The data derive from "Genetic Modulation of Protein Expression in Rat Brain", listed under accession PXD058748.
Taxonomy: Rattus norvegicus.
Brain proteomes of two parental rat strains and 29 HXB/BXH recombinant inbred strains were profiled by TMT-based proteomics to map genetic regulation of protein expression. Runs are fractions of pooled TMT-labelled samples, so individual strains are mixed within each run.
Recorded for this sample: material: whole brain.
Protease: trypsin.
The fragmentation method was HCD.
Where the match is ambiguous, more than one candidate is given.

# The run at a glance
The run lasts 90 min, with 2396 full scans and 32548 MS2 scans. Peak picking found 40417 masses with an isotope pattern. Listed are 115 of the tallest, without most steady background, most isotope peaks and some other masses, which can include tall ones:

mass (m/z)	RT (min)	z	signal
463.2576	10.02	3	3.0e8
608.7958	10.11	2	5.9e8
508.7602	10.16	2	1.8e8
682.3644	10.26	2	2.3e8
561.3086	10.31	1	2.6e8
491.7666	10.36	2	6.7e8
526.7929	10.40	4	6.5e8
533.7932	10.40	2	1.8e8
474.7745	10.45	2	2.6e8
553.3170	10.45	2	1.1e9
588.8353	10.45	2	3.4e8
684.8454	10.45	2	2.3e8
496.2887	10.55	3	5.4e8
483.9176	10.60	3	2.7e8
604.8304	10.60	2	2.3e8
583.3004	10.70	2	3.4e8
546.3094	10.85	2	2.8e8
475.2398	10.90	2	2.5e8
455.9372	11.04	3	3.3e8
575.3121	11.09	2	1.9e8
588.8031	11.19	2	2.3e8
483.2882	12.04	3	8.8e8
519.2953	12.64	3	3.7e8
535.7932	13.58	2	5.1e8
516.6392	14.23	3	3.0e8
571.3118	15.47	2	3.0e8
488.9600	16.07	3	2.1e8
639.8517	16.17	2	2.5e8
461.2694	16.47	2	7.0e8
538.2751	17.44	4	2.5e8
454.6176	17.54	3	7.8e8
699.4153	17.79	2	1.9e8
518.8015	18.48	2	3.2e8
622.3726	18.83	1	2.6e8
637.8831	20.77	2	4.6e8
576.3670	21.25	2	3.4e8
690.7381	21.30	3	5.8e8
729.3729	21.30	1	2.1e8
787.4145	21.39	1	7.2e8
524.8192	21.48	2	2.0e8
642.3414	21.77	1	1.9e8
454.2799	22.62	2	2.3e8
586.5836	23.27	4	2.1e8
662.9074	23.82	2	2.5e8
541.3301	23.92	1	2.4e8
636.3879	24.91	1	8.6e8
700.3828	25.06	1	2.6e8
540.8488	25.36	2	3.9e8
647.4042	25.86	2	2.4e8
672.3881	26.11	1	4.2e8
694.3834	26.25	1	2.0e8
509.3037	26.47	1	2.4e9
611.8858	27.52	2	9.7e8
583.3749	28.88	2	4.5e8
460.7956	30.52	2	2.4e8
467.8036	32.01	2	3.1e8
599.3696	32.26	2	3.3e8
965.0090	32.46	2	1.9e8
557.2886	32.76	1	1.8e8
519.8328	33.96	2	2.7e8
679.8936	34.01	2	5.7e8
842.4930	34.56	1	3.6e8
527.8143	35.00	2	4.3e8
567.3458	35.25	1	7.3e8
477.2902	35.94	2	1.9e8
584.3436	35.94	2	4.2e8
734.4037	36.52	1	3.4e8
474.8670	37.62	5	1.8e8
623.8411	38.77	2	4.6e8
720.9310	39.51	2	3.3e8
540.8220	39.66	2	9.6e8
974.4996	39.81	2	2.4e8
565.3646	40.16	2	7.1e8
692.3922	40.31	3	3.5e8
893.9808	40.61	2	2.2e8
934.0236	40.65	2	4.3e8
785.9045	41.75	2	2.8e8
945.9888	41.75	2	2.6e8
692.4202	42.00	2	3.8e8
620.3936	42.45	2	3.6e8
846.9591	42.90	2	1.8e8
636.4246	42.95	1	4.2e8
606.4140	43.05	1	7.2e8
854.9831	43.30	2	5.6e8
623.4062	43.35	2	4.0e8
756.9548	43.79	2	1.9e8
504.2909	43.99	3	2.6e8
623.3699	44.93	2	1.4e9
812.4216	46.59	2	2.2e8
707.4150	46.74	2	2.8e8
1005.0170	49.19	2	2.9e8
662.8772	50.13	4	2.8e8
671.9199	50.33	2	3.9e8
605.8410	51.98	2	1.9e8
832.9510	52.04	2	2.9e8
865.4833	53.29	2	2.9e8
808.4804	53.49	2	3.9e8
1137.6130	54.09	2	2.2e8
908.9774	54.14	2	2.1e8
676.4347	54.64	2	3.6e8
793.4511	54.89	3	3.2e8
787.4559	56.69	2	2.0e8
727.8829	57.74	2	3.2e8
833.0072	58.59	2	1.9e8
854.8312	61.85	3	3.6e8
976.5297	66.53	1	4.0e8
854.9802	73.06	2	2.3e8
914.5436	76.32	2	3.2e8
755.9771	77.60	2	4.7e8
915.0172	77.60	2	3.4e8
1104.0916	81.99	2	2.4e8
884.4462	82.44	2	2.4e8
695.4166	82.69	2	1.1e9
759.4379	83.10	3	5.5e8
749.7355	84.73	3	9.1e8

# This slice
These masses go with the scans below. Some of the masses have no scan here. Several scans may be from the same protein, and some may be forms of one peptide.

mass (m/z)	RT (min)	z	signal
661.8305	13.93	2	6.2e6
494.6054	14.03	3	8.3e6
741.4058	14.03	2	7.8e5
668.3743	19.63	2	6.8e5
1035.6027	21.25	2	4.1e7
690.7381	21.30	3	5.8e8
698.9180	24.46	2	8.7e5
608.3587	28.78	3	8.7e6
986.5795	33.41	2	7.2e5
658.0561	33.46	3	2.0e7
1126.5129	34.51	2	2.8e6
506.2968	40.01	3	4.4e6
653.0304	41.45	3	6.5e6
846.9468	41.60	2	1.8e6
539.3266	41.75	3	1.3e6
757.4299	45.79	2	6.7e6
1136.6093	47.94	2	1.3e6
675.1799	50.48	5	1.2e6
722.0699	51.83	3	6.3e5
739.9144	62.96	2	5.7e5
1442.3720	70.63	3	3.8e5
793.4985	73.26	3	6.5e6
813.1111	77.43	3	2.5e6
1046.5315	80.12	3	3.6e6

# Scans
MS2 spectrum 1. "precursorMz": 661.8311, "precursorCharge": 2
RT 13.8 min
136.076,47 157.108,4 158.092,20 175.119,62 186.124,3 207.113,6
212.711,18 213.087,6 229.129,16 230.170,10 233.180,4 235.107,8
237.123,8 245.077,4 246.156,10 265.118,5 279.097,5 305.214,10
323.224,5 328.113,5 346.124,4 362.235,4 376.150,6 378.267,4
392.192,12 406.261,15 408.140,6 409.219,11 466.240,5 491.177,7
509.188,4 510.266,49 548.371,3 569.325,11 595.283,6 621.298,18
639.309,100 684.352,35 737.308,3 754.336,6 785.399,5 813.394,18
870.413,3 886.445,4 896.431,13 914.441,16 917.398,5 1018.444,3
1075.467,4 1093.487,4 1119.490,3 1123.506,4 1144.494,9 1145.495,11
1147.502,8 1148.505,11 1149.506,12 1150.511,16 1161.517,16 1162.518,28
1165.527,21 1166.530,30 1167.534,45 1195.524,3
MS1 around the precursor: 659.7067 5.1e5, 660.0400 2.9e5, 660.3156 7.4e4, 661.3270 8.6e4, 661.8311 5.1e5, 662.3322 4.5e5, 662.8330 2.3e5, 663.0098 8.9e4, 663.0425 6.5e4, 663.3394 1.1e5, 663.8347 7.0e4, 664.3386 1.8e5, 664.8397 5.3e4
Explained peaks:
Imm-Y: 136.076
y1-H2O+: 157.108
y1-NH3+: 158.092
y1+: 175.119
YA-CO internal: 207.113
y2-NH3+: 229.129
YA internal: 235.107
TY-CO internal: 237.123
DE internal: 245.077
y2+: 246.156
TY internal: 265.118
YD internal: 279.097
cleaved tag: 305.214
DET-H2O internal: 328.113
DET internal: 346.124
a1+: 378.267
y3-NH3+: 392.192
b1+: 406.261
YDE internal: 408.140
y3+: 409.219
YDET internal: 509.188
y4+: 510.266
b2+: 569.325
y5-H2O+: 621.298
y5+: 639.309
b3+: 684.352
y6-NH3+: 737.308
y6+: 754.336
a4+: 785.399
b4+: 813.394
a5+: 886.445
b5-H2O+: 896.431
b5+: 914.441
y7+: 917.398
Plausible peptides:
  (+304.21)-TYDETYAR, probability 99%
Protein: Protein phosphatase 1 regulatory subunit 12A (Ppp1r12a, Q10728)

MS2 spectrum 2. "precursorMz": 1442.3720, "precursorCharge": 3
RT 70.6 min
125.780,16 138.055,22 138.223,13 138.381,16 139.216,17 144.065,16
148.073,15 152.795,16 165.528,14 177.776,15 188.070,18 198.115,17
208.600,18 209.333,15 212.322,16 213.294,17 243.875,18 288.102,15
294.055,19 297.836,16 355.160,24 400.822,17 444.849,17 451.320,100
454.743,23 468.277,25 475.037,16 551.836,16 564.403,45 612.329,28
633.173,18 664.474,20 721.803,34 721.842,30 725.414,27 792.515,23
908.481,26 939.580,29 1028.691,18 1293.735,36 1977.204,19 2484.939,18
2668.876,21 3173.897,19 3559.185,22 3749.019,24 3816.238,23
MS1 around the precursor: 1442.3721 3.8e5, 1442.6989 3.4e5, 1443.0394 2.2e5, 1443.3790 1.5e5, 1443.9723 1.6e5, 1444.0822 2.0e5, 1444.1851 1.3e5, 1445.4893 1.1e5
Explained peaks:
PEQ internal: 355.160
y1+: 451.320
b1+: 468.277
y2+: 564.403
b3+: 612.329
b4+: 725.414
y4+: 792.515
b6-H2O+: 908.481
y5+: 939.580
y8+: 1293.735
Plausible peptides:
  (+304.21)-YGSLNSLESTSSSGIGSYSTQM(+15.99)SGTDNPEQFEVLK(+304.21), probability 60%
  none of these, probability 40%
Protein: Brefeldin A-inhibited guanine nucleotide-exchange protein 1 (Arfgef1, D4A631), if the peptide is right

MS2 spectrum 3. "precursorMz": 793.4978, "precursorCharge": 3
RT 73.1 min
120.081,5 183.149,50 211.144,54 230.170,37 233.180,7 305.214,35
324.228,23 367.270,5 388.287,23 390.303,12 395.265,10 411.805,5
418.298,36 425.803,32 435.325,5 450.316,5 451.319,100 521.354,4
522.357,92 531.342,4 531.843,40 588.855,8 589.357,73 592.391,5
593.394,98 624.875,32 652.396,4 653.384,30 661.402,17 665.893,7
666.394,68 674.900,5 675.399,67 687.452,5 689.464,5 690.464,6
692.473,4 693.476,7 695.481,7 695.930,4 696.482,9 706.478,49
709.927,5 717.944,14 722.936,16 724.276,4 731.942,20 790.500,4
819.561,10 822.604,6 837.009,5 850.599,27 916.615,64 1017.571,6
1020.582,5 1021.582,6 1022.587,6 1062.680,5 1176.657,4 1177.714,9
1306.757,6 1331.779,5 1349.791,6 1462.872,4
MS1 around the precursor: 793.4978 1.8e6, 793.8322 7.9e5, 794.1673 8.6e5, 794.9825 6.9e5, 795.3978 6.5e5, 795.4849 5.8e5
Explained peaks:
IP-CO internal: 183.149
IP internal: 211.144
cleaved tag: 305.214
IPL internal: 324.228
a1+: 390.303
PLLA internal: 395.265
b1+: 418.298
b2++: 425.803
y1+: 451.319
y2+: 522.357
b4++: 531.843
b5++: 589.357
y9-H2O++: 592.391
y3+: 593.394
b6++: 624.875
b7-H2O++: 666.394
b7++: 675.399
y4+: 706.478
b8-H2O++: 722.936
b8++: 731.942
y5+: 819.561
a2+: 822.604
b10++: 837.009
b2+: 850.599
y6+: 916.615
b4+: 1062.680
b5+: 1177.714
b7-H2O+: 1331.779
b7+: 1349.791
b8+: 1462.872
Plausible peptides:
  (+304.21)-LK(+304.21)PDDATIPLLAAK(+304.21), probability 99%
Protein: Tetratricopeptide repeat protein 7B (Ttc7b, A0A8I6A7F1)

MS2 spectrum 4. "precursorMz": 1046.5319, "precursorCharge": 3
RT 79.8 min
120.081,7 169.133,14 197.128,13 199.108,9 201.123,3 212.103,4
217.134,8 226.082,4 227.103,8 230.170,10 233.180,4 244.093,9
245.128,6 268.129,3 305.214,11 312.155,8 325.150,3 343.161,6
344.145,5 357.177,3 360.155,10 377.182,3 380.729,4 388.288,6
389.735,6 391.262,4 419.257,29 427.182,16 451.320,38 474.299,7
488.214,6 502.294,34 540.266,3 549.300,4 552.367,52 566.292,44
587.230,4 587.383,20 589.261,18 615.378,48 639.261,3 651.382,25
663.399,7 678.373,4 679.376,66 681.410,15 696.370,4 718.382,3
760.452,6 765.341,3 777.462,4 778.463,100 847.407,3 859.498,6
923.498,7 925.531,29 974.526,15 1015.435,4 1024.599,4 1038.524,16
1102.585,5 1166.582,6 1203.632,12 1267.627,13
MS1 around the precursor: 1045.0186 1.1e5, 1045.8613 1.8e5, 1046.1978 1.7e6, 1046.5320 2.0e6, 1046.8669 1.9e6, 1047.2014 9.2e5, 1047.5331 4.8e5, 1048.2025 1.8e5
Explained peaks:
Imm-F: 120.081
PE-CO internal: 199.108
PF-CO internal: 217.134
PE internal: 227.103
DQ internal: 244.093
PF internal: 245.128
cleaved tag: 305.214
DLN internal: 343.161
IDD internal: 344.145
LNE internal: 357.177
PFD internal: 360.155
y4-H2O++: 380.729
y4++: 389.735
a1+: 391.262
b1+: 419.257
y1+: 451.320
PFDQ internal: 488.214
b2-CH4SO+: 502.294
y2+: 552.367
b2+: 566.292
b3-CH4SO+: 615.378
a3+: 651.382
y3-H2O+: 663.399
b3+: 679.376
y3+: 681.410
y4-H2O+: 760.452
y4+: 778.463
b5-CH4SO+: 859.498
b5+: 923.498
y5+: 925.531
b6-CH4SO+: 974.526
y6+: 1024.599
b6+: 1038.524
b7-CH4SO+: 1102.585
b7+: 1166.582
Plausible peptides:
  (+304.21)-NM(+15.99)IPFDQM(+15.99)TIDDLNEVFPETK(+304.21), probability 90%
Protein: ATP synthase peripheral stalk subunit d, mitochondrial (Atp5pd, P31399)

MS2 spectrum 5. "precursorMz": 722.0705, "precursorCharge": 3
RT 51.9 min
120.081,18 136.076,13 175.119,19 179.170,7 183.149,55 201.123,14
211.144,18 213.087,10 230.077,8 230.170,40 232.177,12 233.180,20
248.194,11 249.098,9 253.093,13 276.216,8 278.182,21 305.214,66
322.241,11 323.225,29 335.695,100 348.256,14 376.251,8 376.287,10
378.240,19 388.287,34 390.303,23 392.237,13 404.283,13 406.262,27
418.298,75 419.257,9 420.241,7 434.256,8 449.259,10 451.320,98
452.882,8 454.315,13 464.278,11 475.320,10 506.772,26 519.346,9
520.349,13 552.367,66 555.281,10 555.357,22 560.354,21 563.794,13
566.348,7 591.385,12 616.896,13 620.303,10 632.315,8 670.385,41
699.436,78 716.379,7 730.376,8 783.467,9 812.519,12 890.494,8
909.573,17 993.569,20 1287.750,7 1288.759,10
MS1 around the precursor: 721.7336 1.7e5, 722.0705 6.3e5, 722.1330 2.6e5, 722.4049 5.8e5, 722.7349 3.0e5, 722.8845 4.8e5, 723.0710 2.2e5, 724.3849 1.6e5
Explained peaks:
Imm-F: 120.081
PI-CO internal: 183.149
PI internal: 211.144
ND internal: 230.077
HD internal: 253.093
b2++: 278.182
cleaved tag: 305.214
b3++: 335.695
a1+: 390.303
b4++: 392.237
b1+: 418.298
b5++: 449.259
y1+: 451.320
b6++: 506.772
y2+: 552.367
b7-NH3++: 555.281
b2+: 555.357
b7++: 563.794
b3+: 670.385
y3+: 699.436
b4+: 783.467
y4+: 812.519
y5+: 909.573
Plausible peptides:
  (+304.21)-IHDINDNEPIFTK(+304.21), probability 99%
Protein: Cadherin-6 (Cdh6, P55280)

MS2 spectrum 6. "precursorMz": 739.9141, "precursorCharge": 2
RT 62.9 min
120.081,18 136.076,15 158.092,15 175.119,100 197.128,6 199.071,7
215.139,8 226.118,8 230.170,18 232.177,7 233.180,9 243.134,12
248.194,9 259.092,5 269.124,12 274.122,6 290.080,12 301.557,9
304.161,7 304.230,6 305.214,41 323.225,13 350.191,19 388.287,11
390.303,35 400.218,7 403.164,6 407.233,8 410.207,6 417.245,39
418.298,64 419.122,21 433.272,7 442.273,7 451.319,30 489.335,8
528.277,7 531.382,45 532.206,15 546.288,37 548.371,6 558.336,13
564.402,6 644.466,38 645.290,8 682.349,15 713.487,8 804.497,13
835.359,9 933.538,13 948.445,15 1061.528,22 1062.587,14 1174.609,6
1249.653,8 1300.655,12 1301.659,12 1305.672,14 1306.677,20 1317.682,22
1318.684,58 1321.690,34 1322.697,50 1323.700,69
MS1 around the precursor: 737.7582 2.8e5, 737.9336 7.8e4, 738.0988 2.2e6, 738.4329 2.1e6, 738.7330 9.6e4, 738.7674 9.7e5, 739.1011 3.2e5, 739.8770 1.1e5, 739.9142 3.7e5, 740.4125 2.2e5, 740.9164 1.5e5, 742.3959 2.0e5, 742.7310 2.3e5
Explained peaks:
y1-NH3+: 158.092
y1+: 175.119
EL-CO internal: 215.139
EL internal: 243.134
EE internal: 259.092
LC(+57.02) internal: 274.122
C(+57.02)E internal: 290.080
y2+: 304.161
cleaved tag: 305.214
a1+: 390.303
y3-NH3+: 400.218
LC(+57.02)E internal: 403.164
y3+: 417.245
b1+: 418.298
C(+57.02)EE internal: 419.122
y4-H2O+: 528.277
b2+: 531.382
LC(+57.02)EE internal: 532.206
y4+: 546.288
b3+: 644.466
b4+: 804.497
y6+: 835.359
b5+: 933.538
y7+: 948.445
y8+: 1061.528
b6+: 1062.587
Plausible peptides:
  (+304.21)-LLLC(+57.02)EELER, probability 99%
Protein: Potassium channel tetramerization domain containing 3 (Kctd3, D3ZNX0)

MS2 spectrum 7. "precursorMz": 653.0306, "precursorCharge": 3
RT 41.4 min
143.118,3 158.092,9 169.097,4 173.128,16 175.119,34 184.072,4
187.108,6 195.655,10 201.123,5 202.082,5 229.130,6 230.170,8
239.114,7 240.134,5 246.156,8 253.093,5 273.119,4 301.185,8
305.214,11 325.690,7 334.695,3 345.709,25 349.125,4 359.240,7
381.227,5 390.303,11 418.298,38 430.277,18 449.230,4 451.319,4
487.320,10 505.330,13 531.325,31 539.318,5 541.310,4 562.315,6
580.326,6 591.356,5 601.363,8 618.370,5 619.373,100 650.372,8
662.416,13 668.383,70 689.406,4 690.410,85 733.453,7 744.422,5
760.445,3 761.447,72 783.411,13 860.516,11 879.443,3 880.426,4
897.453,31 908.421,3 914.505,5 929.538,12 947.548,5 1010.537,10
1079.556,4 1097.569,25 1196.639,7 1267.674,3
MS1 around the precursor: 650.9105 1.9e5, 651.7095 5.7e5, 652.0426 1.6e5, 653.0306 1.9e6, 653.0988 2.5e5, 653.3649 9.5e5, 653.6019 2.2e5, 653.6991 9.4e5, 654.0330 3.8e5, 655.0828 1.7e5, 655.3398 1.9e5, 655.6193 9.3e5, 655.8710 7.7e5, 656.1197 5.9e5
Explained peaks:
y1-NH3+: 158.092
VS-H2O internal: 169.097
SI-CO internal: 173.128
y1+: 175.119
SN-H2O internal: 184.072
VS internal: 187.108
SI internal: 201.123
SN internal: 202.082
y2-NH3+: 229.130
HT internal: 239.114
y2+: 246.156
DH internal: 253.093
SNA internal: 273.119
cleaved tag: 305.214
y6-H2O++: 325.690
y6++: 334.695
y3+: 359.240
a1+: 390.303
b1+: 418.298
y4+: 430.277
y8++: 449.230
b2-H2O+: 487.320
b2+: 505.330
y5+: 531.325
b3-H2O+: 601.363
b3+: 619.373
y6-H2O+: 650.372
a4+: 662.416
y6+: 668.383
b4+: 690.410
a5+: 733.453
b5-NH3+: 744.422
b5+: 761.447
y7+: 783.411
b6+: 860.516
y8-H2O+: 879.443
y8-NH3+: 880.426
y8+: 897.453
b7-H2O+: 929.538
b7+: 947.548
y9+: 1010.537
y10-H2O+: 1079.556
y10+: 1097.569
y11+: 1196.639
y12+: 1267.674
Plausible peptides:
  (+304.21)-ISNAAVSINDHTALAR, probability 99%
Protein: Trifunctional purine biosynthetic protein adenosine-3 (Gart, A6JLG8)

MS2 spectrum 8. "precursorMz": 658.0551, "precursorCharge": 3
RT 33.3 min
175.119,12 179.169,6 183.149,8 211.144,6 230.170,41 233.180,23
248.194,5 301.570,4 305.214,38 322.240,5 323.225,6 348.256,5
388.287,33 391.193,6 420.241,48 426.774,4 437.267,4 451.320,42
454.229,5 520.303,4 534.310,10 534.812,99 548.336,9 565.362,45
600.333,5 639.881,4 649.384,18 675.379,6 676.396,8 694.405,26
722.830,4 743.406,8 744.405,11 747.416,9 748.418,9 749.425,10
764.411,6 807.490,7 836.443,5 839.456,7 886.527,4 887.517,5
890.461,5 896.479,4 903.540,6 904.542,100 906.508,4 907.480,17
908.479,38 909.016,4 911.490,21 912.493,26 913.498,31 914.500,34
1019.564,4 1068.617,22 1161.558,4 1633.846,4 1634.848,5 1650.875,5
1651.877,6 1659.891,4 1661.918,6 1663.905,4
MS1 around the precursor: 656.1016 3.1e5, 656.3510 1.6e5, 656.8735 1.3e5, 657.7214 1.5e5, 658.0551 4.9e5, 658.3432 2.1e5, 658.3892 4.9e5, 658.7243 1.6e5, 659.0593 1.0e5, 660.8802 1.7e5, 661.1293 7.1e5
Explained peaks:
PL-CO internal: 183.149
PL internal: 211.144
cleaved tag: 305.214
b1+: 420.241
b2++: 426.774
y1+: 451.320
PLEN internal: 454.229
b4++: 534.812
y2-NH3+: 548.336
y2+: 565.362
b6++: 639.881
K(+304.21)TD internal: 649.384
y3-H2O+: 676.396
y3+: 694.405
y4+: 807.490
y5-H2O+: 886.527
y5-NH3+: 887.517
y5+: 904.542
y6+: 1019.564
b4+: 1068.617
Plausible peptides:
  (+304.21)-DK(+304.21)TDPLENK(+304.21), probability 99%
Protein: Calcium/calmodulin-dependent protein kinase type IV (Camk4, P13234)

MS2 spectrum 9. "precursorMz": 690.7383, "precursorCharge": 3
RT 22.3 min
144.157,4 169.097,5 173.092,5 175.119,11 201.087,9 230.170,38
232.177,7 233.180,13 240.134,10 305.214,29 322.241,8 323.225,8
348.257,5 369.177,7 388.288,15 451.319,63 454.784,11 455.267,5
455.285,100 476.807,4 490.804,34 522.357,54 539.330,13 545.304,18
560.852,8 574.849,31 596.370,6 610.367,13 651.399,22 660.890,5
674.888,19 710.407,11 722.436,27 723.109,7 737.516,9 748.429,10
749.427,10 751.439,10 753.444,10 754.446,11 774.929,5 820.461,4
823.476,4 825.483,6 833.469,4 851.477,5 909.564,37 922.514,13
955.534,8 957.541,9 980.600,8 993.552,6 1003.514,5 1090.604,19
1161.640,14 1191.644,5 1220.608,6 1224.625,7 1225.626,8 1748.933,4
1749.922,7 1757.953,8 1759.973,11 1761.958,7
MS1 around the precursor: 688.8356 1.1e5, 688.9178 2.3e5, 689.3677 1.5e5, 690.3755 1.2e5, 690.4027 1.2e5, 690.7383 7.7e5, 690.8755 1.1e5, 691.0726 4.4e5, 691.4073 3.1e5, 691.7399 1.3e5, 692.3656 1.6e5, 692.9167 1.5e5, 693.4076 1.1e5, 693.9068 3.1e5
Explained peaks:
AP internal: 169.097
AE-CO internal: 173.092
AE internal: 201.087
APA internal: 240.134
cleaved tag: 305.214
PAAE internal: 369.177
y1+: 451.319
b3++: 455.285
b4++: 490.804
y2+: 522.357
b5++: 539.330
b6++: 574.849
b7++: 610.367
y3+: 651.399
b8++: 674.888
b9++: 710.407
y4+: 722.436
b1+: 737.516
b10++: 774.929
y5-H2O+: 833.469
y5+: 851.477
b3+: 909.564
y6+: 922.514
b4+: 980.600
y7+: 993.552
y8+: 1090.604
y9+: 1161.640
Plausible peptides:
  (+304.21)-K(+304.21)GDAPAAEAEAK(+304.21), probability 99%
Protein: Neuromodulin (Gap43, P07936)

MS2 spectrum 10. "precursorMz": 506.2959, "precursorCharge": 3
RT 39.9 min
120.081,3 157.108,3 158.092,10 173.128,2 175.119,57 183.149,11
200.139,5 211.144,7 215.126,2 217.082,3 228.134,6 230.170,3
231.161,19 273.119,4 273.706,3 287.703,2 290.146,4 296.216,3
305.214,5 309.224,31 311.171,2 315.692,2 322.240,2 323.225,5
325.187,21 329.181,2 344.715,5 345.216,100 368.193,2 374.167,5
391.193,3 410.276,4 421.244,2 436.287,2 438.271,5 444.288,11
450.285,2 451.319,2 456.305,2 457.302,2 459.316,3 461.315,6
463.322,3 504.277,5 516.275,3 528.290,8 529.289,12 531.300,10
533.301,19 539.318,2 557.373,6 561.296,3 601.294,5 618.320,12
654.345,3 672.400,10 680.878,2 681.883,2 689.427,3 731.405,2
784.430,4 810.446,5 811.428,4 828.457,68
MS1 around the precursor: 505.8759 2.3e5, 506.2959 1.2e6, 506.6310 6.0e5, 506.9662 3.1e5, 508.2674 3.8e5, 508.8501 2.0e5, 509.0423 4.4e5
Explained peaks:
y1-H2O+: 157.108
y1-NH3+: 158.092
y1+: 175.119
PI-CO internal: 183.149
IN-CO internal: 200.139
PI internal: 211.144
TD internal: 217.082
IN internal: 228.134
b1++: 231.161
y2-NH3+: 273.119
b2++: 287.703
y2+: 290.146
cleaved tag: 305.214
NLT-H2O internal: 311.171
PIN internal: 325.187
NLT internal: 329.181
b3++: 345.216
y3-NH3+: 374.167
y3+: 391.193
PINL internal: 438.271
b5++: 450.285
b1+: 461.315
y4+: 504.277
PINLT internal: 539.318
b2-NH3+: 557.373
y5-NH3+: 601.294
y5+: 618.320
PINLTD internal: 654.345
b3-NH3+: 672.400
b3+: 689.427
y6+: 731.405
y7-H2O+: 810.446
y7-NH3+: 811.428
y7+: 828.457
Plausible peptides:
  (+304.21)-RLDPINLTDR, probability 99%
Protein: RNA 3'-terminal phosphate cyclase (Rtca, A0A8I6AF49)

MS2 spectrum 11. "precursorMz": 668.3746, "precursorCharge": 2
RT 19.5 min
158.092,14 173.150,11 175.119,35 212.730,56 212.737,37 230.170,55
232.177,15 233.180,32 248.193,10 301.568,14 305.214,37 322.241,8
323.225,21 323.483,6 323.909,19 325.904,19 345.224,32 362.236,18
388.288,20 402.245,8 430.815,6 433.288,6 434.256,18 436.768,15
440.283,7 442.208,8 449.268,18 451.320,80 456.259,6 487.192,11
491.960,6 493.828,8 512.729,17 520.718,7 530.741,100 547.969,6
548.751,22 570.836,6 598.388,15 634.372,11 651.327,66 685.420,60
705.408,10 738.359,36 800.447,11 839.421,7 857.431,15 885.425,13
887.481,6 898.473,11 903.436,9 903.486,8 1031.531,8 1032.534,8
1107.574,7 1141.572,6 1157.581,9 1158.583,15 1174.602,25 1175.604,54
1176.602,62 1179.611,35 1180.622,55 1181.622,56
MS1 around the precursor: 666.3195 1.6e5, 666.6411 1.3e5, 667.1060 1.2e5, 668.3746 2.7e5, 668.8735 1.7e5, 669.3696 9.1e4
Explained peaks:
cleaved tag: 305.214
b1+: 362.236
b2+: 449.268
y1+: 451.320
y2+: 598.388
b4+: 651.327
y3+: 685.420
b5+: 738.359
y4+: 800.447
a6+: 857.431
b6+: 885.425
y5+: 887.481
Plausible peptides:
  (+304.21)-GSSDSFK(+304.21), probability 99%
Protein: THO complex subunit 2 (Thoc2, A0A0G2K8V3)

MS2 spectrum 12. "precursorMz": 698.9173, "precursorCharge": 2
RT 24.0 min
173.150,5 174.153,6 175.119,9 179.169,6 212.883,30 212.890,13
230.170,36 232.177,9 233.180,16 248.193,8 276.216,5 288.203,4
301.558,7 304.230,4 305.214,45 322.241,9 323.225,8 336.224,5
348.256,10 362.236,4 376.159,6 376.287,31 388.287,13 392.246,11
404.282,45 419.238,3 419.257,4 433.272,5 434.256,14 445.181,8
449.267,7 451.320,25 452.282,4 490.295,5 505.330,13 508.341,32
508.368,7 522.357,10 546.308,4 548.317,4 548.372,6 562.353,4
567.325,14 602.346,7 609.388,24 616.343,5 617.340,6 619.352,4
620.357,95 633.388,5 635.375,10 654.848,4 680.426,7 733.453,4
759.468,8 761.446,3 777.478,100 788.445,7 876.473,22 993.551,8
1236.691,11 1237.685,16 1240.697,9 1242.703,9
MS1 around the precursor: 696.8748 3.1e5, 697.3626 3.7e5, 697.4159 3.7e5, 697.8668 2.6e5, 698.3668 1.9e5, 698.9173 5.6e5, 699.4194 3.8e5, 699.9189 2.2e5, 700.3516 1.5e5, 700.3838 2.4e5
Explained peaks:
cleaved tag: 305.214
a1+: 376.287
b1+: 404.282
y1+: 451.320
b2+: 505.330
y2+: 508.341
b3-H2O+: 602.346
y3+: 609.388
b3+: 620.357
y4+: 680.426
y5-H2O+: 759.468
y5+: 777.478
b5+: 788.445
y7+: 993.551
Plausible peptides:
  (+304.21)-VTDPATGK(+304.21), probability 99%
Protein: Nuclear envelope pore membrane protein POM 121 (Pom121, P52591)

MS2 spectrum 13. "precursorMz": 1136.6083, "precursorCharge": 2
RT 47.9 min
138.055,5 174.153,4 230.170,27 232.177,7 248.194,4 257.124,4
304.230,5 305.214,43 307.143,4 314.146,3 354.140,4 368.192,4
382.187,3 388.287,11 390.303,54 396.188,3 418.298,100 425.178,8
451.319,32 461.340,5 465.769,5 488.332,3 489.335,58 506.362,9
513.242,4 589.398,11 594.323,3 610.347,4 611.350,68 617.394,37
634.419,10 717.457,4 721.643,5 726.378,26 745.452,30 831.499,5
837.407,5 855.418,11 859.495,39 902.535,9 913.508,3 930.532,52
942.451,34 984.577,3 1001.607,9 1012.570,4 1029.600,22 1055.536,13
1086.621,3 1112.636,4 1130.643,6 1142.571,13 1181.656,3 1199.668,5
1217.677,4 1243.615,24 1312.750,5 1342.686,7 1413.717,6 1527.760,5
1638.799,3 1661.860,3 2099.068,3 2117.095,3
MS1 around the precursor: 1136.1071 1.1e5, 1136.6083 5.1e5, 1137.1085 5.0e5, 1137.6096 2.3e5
Explained peaks:
QQ internal: 257.124
cleaved tag: 305.214
QNA internal: 314.146
a1+: 390.303
b1+: 418.298
y1+: 451.319
a2+: 461.340
b2+: 489.335
a3+: 589.398
y2-NH3+: 594.323
y2+: 611.350
b3+: 617.394
a4+: 717.457
y3+: 726.378
b4+: 745.452
a5+: 831.499
y4-H2O+: 837.407
y4+: 855.418
b5+: 859.495
a6+: 902.535
b6-NH3+: 913.508
b6+: 930.532
y5+: 942.451
a7+: 1001.607
b7-NH3+: 1012.570
b7+: 1029.600
y6+: 1055.536
b8-H2O+: 1112.636
b8+: 1130.643
y7+: 1142.571
b9-H2O+: 1199.668
b9+: 1217.677
y8+: 1243.615
b10-H2O+: 1312.750
y9+: 1342.686
y10+: 1413.717
y11+: 1527.760
y12-NH3+: 1638.799
b13+: 1661.860
Plausible peptides:
  (+304.21)-LAQQNAVTSLSEDC(+57.02)K(+304.21), probability 99%
Protein: Protein-tyrosine kinase 2-beta (Ptk2b, P70600)

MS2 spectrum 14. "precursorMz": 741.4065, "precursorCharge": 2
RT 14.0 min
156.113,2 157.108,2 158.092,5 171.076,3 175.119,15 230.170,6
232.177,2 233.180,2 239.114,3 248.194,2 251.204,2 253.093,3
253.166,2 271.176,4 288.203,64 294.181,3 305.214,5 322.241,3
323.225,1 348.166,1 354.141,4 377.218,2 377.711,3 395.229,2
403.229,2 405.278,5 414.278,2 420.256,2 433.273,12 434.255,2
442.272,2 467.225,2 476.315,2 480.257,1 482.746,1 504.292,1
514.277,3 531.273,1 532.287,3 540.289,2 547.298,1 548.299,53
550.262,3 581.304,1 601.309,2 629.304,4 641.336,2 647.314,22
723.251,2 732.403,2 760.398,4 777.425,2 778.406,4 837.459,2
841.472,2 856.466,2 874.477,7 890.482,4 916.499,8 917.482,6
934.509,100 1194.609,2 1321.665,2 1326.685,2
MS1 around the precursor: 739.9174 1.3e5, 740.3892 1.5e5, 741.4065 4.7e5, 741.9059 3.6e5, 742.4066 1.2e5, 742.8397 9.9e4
Explained peaks:
y1-H2O+: 157.108
y1-NH3+: 158.092
y1+: 175.119
TH internal: 239.114
HD internal: 253.093
y2-NH3+: 271.176
y2+: 288.203
PPV internal: 294.181
cleaved tag: 305.214
THD internal: 354.141
PPVT internal: 395.229
y3+: 403.229
a1+: 405.278
b1+: 433.273
THDL internal: 467.225
b2-NH3+: 531.273
PPVTH internal: 532.287
y4+: 540.289
b2+: 548.299
PVTHD internal: 550.262
y5+: 641.336
PPVTHD internal: 647.314
p-H2O++: 732.403
y7+: 837.459
b5+: 841.472
y8-H2O+: 916.499
y8-NH3+: 917.482
y8+: 934.509
b8+: 1194.609
Plausible peptides:
  (+304.21)-QDPPVTHDLR, probability 99%
Protein: DnaJ (Hsp40) homolog, subfamily B, member 1 (Predicted), isoform CRA_a (Dnajb1_predicted, A6IYD8)

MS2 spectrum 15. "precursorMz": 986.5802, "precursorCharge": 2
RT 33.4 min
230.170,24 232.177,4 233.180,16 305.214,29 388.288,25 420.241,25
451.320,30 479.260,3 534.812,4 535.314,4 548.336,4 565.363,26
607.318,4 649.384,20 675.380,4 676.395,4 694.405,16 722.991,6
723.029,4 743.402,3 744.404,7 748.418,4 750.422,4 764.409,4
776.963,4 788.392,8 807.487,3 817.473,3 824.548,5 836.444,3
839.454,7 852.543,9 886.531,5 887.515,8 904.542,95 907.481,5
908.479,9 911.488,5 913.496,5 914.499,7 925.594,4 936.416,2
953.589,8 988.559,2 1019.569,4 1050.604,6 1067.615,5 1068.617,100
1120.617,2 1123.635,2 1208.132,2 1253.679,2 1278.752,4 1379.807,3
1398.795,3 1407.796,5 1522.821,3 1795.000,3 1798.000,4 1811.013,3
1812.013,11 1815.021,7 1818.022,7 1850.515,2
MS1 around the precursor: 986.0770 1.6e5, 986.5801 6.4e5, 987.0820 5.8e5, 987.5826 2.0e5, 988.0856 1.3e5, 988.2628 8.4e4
The same neutral mass as scan 8, at another charge and at about the same time. Recurring here: scan 8's b4+, b4++, y1+, y2+, y3+, y4+, y5+ and y6+.
Explained peaks:
cleaved tag: 305.214
b1+: 420.241
y1+: 451.320
b4++: 534.812
b4++ M+1: 535.314
y2-NH3+: 548.336
y2+: 565.363
K(+304.21)TD internal: 649.384
y3-H2O+: 676.395
y3+: 694.405
y8++: 776.963
y4+: 807.487
a2+: 824.548
b2+: 852.543
y5-H2O+: 886.531
y5-NH3+: 887.515
y5+: 904.542
a3+: 925.594
b3+: 953.589
y6+: 1019.569
b4-H2O+: 1050.604
b4+: 1068.617
y7+: 1120.617
b6+: 1278.752
a7+: 1379.807
b7+: 1407.796
Plausible peptides:
  (+304.21)-DK(+304.21)TDPLENK(+304.21), probability 99%
Protein: Calcium/calmodulin-dependent protein kinase type IV (Camk4, P13234)

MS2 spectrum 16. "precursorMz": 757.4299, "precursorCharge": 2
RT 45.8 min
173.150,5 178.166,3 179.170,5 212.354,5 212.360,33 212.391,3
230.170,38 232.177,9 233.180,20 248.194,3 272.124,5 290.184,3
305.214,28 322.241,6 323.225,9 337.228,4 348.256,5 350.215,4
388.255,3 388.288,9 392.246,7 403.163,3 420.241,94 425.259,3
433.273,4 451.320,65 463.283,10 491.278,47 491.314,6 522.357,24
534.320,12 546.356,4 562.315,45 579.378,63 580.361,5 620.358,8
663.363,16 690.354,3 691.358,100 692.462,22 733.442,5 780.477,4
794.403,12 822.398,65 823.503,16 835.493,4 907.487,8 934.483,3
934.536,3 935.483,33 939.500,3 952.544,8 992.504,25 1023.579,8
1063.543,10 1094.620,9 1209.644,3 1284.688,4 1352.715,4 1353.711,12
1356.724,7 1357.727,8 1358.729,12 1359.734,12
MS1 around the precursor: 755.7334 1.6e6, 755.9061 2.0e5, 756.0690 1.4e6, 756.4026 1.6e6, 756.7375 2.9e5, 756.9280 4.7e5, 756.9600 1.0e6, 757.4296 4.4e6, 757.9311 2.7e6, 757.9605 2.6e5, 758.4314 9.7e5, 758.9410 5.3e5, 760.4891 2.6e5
Explained peaks:
AAE internal: 272.124
cleaved tag: 305.214
a1+: 392.246
AAEM internal: 403.163
b1+: 420.241
y1+: 451.320
a2+: 463.283
b2+: 491.278
y2+: 522.357
a3+: 534.320
b3+: 562.315
y3+: 579.378
a4+: 663.363
b4+: 691.358
y4+: 692.462
a5+: 794.403
b5+: 822.398
y5+: 823.503
a6+: 907.487
y6-H2O+: 934.536
b6+: 935.483
y6+: 952.544
b7+: 992.504
y7+: 1023.579
b8+: 1063.543
y8+: 1094.620
Plausible peptides:
  (+304.21)-DAAEMLGAK(+304.21), probability 99%
Protein: Kinesin-like protein (Kif3b, A0ABK0LAF7)

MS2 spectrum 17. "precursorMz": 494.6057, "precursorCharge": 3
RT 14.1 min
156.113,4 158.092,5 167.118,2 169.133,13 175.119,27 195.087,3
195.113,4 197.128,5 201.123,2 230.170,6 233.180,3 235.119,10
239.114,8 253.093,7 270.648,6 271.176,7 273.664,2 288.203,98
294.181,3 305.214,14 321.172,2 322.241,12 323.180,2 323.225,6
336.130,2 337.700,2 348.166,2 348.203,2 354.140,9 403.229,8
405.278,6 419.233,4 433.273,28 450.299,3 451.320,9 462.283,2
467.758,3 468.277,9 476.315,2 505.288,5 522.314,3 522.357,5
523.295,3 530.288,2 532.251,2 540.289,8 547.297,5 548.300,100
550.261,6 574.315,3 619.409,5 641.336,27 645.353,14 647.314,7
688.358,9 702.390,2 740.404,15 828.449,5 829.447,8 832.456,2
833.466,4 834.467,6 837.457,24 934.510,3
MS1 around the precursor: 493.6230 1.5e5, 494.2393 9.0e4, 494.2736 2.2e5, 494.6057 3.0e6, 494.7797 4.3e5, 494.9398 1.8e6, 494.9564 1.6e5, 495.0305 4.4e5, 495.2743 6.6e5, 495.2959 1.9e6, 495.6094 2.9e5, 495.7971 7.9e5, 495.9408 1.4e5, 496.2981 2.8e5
The same neutral mass as scan 14, in a different charge state and at about the same time. The peaks in common include scan 14's b2+, y1+, y2+, y3+, y4+, y5+, y7+ and y8+.
Explained peaks:
y1-NH3+: 158.092
PP-CO internal: 167.118
PV-CO internal: 169.133
y1+: 175.119
PP internal: 195.113
PV internal: 197.128
VT internal: 201.123
TH internal: 239.114
HD internal: 253.093
y4++: 270.648
y2-NH3+: 271.176
y2+: 288.203
PPV internal: 294.181
cleaved tag: 305.214
y5++: 321.172
THD-H2O internal: 336.130
THD internal: 354.140
y3+: 403.229
a1+: 405.278
y7++: 419.233
b1+: 433.273
y8++: 467.758
b2-H2O+: 530.288
y4+: 540.289
b2+: 548.300
PVTHD internal: 550.261
y5+: 641.336
b3+: 645.353
PPVTHD internal: 647.314
y6+: 740.404
y7+: 837.457
y8+: 934.510
Plausible peptides:
  (+304.21)-QDPPVTHDLR, probability 99%
Protein: DnaJ (Hsp40) homolog, subfamily B, member 1 (Predicted), isoform CRA_a (Dnajb1_predicted, A6IYD8)

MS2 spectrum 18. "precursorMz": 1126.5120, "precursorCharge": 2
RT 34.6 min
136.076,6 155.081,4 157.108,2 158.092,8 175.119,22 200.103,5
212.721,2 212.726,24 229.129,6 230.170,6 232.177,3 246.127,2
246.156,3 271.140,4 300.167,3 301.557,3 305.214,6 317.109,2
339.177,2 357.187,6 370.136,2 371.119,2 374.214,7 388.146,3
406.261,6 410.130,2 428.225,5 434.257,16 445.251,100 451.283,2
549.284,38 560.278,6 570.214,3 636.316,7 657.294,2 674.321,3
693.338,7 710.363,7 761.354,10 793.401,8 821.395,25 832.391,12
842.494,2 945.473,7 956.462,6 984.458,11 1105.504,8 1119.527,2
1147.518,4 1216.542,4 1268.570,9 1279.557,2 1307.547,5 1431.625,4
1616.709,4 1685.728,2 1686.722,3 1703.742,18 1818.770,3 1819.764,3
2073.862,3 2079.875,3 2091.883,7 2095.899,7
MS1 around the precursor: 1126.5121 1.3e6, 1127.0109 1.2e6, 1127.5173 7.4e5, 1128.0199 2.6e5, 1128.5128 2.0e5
Explained peaks:
Imm-Y: 136.076
y1-H2O+: 157.108
y1-NH3+: 158.092
y1+: 175.119
AGA internal: 200.103
y2-NH3+: 229.129
y2+: 246.156
AGAA internal: 271.140
y3-NH3+: 300.167
cleaved tag: 305.214
SND internal: 317.109
y4-NH3+: 357.187
y4+: 374.214
DSGQ internal: 388.146
a1+: 406.261
y5-NH3+: 428.225
b1+: 434.257
y5+: 445.251
b2+: 549.284
y6+: 560.278
b3+: 636.316
y7-NH3+: 657.294
y7+: 674.321
b4+: 693.338
y8+: 761.354
a5+: 793.401
b5+: 821.395
y9+: 832.391
y10+: 945.473
a6+: 956.462
b6+: 984.458
y11+: 1105.504
a7+: 1119.527
b7+: 1147.518
y12+: 1268.570
a8+: 1279.557
b8+: 1307.547
y13+: 1431.625
y15+: 1616.709
y16-H2O+: 1685.728
y16-NH3+: 1686.722
y16+: 1703.742
y17+: 1818.770
y17+ M+1: 1819.764
Plausible peptides:
  (+304.21)-EDSGQYYC(+57.02)IASNDAGAAR, probability 99%
Protein: Junctional adhesion molecule C (Jam3, Q68FQ2)

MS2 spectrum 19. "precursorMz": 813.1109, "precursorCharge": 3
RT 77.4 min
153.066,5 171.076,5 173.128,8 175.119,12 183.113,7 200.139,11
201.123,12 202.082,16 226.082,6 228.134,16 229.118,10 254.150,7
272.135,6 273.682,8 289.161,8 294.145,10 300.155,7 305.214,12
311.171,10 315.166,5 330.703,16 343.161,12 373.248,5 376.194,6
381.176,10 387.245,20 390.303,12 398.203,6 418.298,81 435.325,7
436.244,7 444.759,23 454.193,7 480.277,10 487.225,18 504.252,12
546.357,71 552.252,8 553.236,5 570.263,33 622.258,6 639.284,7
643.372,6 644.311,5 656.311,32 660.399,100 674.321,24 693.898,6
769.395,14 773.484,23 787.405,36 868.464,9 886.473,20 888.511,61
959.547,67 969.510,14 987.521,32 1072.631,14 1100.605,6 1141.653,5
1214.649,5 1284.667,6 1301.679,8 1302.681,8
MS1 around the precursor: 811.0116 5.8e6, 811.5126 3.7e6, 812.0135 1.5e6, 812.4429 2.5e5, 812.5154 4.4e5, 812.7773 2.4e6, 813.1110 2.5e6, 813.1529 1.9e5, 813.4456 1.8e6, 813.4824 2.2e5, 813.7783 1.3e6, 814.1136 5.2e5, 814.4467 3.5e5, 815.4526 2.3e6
Explained peaks:
LS-CO internal: 173.128
y1+: 175.119
LS-H2O internal: 183.113
NL-CO internal: 200.139
LS internal: 201.123
SN internal: 202.082
NL internal: 228.134
LD internal: 229.118
y2-NH3+: 272.135
y2+: 289.161
LDA internal: 300.155
cleaved tag: 305.214
LSN internal: 315.166
NLD internal: 343.161
y3+: 376.194
a1+: 390.303
b1+: 418.298
y4-NH3+: 487.225
y4+: 504.252
b2+: 546.357
b3-NH3+: 643.372
b3+: 660.399
y6-CH4SO+: 674.321
b4+: 773.484
y7-CH4SO+: 787.405
y8-CH4SO+: 886.473
b5+: 888.511
b6+: 959.547
y9-CH4SO+: 987.521
b7+: 1072.631
y10-CH4SO+: 1100.605
b8-H2O+: 1141.653
y11-CH4SO+: 1214.649
y12-CH4SO+: 1301.679
y12-CH4SO+ M+1: 1302.681
Plausible peptides:
  (+304.21)-LQNLDALSNLTVLSM(+15.99)QSNR, probability 90%
Protein: Protein phosphatase 1 regulatory subunit 7 (Ppp1r7, Q5HZV9)

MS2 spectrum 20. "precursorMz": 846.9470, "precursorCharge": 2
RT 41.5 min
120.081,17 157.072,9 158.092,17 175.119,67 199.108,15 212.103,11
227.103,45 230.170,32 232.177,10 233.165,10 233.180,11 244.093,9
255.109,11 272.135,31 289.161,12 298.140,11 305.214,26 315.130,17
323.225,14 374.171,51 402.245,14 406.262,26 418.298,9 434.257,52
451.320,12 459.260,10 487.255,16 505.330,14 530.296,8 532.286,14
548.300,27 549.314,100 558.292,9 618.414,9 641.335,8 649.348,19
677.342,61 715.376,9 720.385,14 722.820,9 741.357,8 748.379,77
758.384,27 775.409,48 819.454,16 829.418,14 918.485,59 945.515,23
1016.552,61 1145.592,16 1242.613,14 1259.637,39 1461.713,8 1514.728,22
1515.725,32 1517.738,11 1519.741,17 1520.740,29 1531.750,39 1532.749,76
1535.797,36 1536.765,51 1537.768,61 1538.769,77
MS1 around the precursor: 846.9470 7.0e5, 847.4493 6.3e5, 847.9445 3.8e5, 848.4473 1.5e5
Explained peaks:
Imm-F: 120.081
y1-NH3+: 158.092
y1+: 175.119
PE-CO internal: 199.108
PE internal: 227.103
NE internal: 244.093
y2-NH3+: 272.135
y2+: 289.161
APE internal: 298.140
cleaved tag: 305.214
NEA internal: 315.130
PEF internal: 374.171
y3+: 402.245
a1+: 406.262
b1+: 434.257
PEFI internal: 487.255
y4-NH3+: 532.286
b2+: 548.300
y4+: 549.314
a3+: 649.348
b3+: 677.342
a4+: 720.385
b4+: 748.379
y6-NH3+: 758.384
y6+: 775.409
y7-NH3+: 829.418
b6+: 918.485
y8+: 945.515
y9+: 1016.552
y10+: 1145.592
y11-NH3+: 1242.613
y11+: 1259.637
Plausible peptides:
  (+304.21)-ENEAVAPEFINR, probability 99%
Protein: Mitochondrial ribosomal protein L18 (Mrpl18, A0A8I6AV53)

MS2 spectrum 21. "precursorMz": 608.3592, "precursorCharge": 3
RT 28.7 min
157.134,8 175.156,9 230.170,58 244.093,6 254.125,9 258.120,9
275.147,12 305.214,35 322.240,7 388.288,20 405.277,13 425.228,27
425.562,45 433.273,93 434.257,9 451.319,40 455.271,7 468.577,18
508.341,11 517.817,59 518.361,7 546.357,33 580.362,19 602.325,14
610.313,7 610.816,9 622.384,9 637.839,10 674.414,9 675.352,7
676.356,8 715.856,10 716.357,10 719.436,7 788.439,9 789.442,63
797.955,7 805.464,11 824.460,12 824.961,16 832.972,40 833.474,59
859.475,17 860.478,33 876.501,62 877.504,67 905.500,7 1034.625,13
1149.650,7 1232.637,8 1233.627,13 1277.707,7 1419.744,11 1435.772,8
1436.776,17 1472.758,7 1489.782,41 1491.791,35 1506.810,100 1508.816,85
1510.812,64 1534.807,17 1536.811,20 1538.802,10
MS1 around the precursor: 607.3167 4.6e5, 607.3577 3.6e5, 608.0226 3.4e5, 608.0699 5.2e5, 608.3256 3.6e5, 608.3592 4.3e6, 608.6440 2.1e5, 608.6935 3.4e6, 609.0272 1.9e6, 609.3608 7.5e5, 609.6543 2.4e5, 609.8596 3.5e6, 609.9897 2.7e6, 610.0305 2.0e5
Explained peaks:
cleaved tag: 305.214
a1+: 405.277
b1+: 433.273
y1+: 451.319
AINR internal: 455.271
y6++: 517.817
a2+: 518.361
b2+: 546.357
y2+: 580.362
b3+: 674.414
y3-NH3+: 719.436
b4+: 789.442
y4-NH3+: 833.474
b5+: 860.478
y6+: 1034.625
y7+: 1149.650
y8+: 1277.707
Plausible peptides:
  (+304.21)-QIQDAINREK(+304.21), probability 99%
Protein: ATP synthase peripheral stalk subunit b, mitochondrial (Atp5pb, P19511)

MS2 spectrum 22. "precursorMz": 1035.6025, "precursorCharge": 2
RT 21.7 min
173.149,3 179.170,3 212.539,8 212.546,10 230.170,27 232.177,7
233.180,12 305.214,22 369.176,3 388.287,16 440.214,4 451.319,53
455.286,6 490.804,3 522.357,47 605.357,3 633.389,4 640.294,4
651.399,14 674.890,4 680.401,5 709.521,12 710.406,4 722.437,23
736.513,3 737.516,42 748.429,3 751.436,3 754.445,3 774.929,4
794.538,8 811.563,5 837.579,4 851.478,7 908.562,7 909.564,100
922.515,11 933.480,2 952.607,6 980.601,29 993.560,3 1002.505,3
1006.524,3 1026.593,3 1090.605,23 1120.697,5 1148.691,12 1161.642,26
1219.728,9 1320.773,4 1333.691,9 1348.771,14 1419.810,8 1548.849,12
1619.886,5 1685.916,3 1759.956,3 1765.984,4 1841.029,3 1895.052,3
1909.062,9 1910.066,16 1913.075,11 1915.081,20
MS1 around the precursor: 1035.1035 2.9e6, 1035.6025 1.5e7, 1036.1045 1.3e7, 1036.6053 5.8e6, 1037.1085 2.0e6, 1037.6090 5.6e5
Same neutral mass as scan 9, at another charge. Recurring here: that scan's y2+, y3+, y4+, y5+, y6+, y7+, y8+ and y9+.
Explained peaks:
cleaved tag: 305.214
PAAE internal: 369.176
PAAEA internal: 440.214
y1+: 451.319
y2+: 522.357
y3-H2O+: 633.389
y3+: 651.399
b8++: 674.890
a1+: 709.521
b9++: 710.406
y4+: 722.437
b1+: 737.516
b10++: 774.929
b2+: 794.538
y5+: 851.478
b3+: 909.564
y6+: 922.515
a4+: 952.607
b4+: 980.601
y7+: 993.560
p-H2O++: 1026.593
y8+: 1090.605
a6+: 1120.697
b6+: 1148.691
y9+: 1161.642
b7+: 1219.728
a8+: 1320.773
y11+: 1333.691
b8+: 1348.771
b9+: 1419.810
b10+: 1548.849
b11+: 1619.886
Plausible peptides:
  (+304.21)-K(+304.21)GDAPAAEAEAK(+304.21), probability 99%
Protein: Neuromodulin (Gap43, P07936)

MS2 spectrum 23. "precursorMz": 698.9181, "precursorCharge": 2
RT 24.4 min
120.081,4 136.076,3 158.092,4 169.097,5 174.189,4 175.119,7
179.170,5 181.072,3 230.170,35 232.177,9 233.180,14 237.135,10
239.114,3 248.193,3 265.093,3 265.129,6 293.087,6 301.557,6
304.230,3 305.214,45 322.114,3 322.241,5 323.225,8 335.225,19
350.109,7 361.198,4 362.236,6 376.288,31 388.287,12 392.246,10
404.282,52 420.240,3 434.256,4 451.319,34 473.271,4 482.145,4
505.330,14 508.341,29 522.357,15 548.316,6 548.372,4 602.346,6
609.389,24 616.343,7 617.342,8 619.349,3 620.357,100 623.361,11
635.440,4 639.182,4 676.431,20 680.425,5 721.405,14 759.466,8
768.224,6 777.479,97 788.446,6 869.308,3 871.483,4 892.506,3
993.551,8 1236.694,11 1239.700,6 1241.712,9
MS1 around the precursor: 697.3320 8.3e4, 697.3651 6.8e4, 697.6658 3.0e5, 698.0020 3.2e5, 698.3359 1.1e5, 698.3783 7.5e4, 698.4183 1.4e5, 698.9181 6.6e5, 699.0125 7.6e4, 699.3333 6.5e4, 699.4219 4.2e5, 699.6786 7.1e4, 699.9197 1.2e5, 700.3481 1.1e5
Same precursor as scan 12 and at about the same time. The peaks in common include scan 12's b3+, b5+, y1+, y2+, y3+, y4+, y5+ and y7+.
Explained peaks:
PA internal: 169.097
cleaved tag: 305.214
a1+: 376.288
b1+: 404.282
y1+: 451.319
b2+: 505.330
y2+: 508.341
b3-H2O+: 602.346
y3+: 609.389
b3+: 620.357
y4+: 680.425
y5-H2O+: 759.466
y5+: 777.479
b5+: 788.446
b6-H2O+: 871.483
y6+: 892.506
y7+: 993.551
Plausible peptides:
  (+304.21)-VTDPATGK(+304.21), probability 99%
Protein: Nuclear envelope pore membrane protein POM 121 (Pom121, P52591)

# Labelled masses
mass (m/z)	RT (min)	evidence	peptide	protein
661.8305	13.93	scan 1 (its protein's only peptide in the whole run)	(+304.21)-TYDETYAR	Ppp1r12a (rests on one peptide)
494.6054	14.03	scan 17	(+304.21)-QDPPVTHDLR	DnaJ (Hsp40) homolog, subfamily B, member 1 (Predicted), isoform CRA_a (A6IYD8)
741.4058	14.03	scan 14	(+304.21)-QDPPVTHDLR	DnaJ (Hsp40) homolog, subfamily B, member 1 (Predicted), isoform CRA_a (A6IYD8)
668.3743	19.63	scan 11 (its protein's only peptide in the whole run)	(+304.21)-GSSDSFK(+304.21)	Thoc2 (rests on one peptide)
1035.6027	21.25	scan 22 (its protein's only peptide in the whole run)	(+304.21)-K(+304.21)GDAPAAEAEAK(+304.21)	Gap43 (rests on one peptide)
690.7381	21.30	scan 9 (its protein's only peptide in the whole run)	(+304.21)-K(+304.21)GDAPAAEAEAK(+304.21)	Gap43 (rests on one peptide)
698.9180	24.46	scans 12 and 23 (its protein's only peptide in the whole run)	(+304.21)-VTDPATGK(+304.21)	Pom121 (rests on one peptide)
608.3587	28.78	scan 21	(+304.21)-QIQDAINREK(+304.21)	Atp5pb
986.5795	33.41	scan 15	(+304.21)-DK(+304.21)TDPLENK(+304.21)	Camk4
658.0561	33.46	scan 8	(+304.21)-DK(+304.21)TDPLENK(+304.21)	Camk4
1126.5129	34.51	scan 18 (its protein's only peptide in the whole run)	(+304.21)-EDSGQYYC(+57.02)IASNDAGAAR	Jam3 (rests on one peptide)
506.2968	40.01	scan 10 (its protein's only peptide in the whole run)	(+304.21)-RLDPINLTDR	Rtca (rests on one peptide)
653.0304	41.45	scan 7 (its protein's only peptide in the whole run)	(+304.21)-ISNAAVSINDHTALAR	Gart (rests on one peptide)
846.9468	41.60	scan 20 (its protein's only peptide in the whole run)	(+304.21)-ENEAVAPEFINR	Mrpl18 (rests on one peptide)
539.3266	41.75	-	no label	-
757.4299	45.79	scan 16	(+304.21)-DAAEMLGAK(+304.21)	Kif3b
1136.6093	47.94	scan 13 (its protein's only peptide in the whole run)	(+304.21)-LAQQNAVTSLSEDC(+57.02)K(+304.21)	Ptk2b (rests on one peptide)
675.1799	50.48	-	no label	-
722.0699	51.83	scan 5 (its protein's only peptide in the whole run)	(+304.21)-IHDINDNEPIFTK(+304.21)	Cdh6 (rests on one peptide)
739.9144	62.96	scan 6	(+304.21)-LLLC(+57.02)EELER	Kctd3
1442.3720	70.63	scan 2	(+304.21)-YGSLNSLESTSSSGIGSYSTQM(+15.99)SGTDNPEQFEVLK(+304.21) (uncertain)	Arfgef1, if the peptide is right
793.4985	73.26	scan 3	(+304.21)-LK(+304.21)PDDATIPLLAAK(+304.21)	Ttc7b
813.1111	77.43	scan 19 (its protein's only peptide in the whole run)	(+304.21)-LQNLDALSNLTVLSM(+15.99)QSNR	Ppp1r7 (rests on one peptide)
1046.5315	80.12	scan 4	(+304.21)-NM(+15.99)IPFDQM(+15.99)TIDDLNEVFPETK(+304.21)	Atp5pd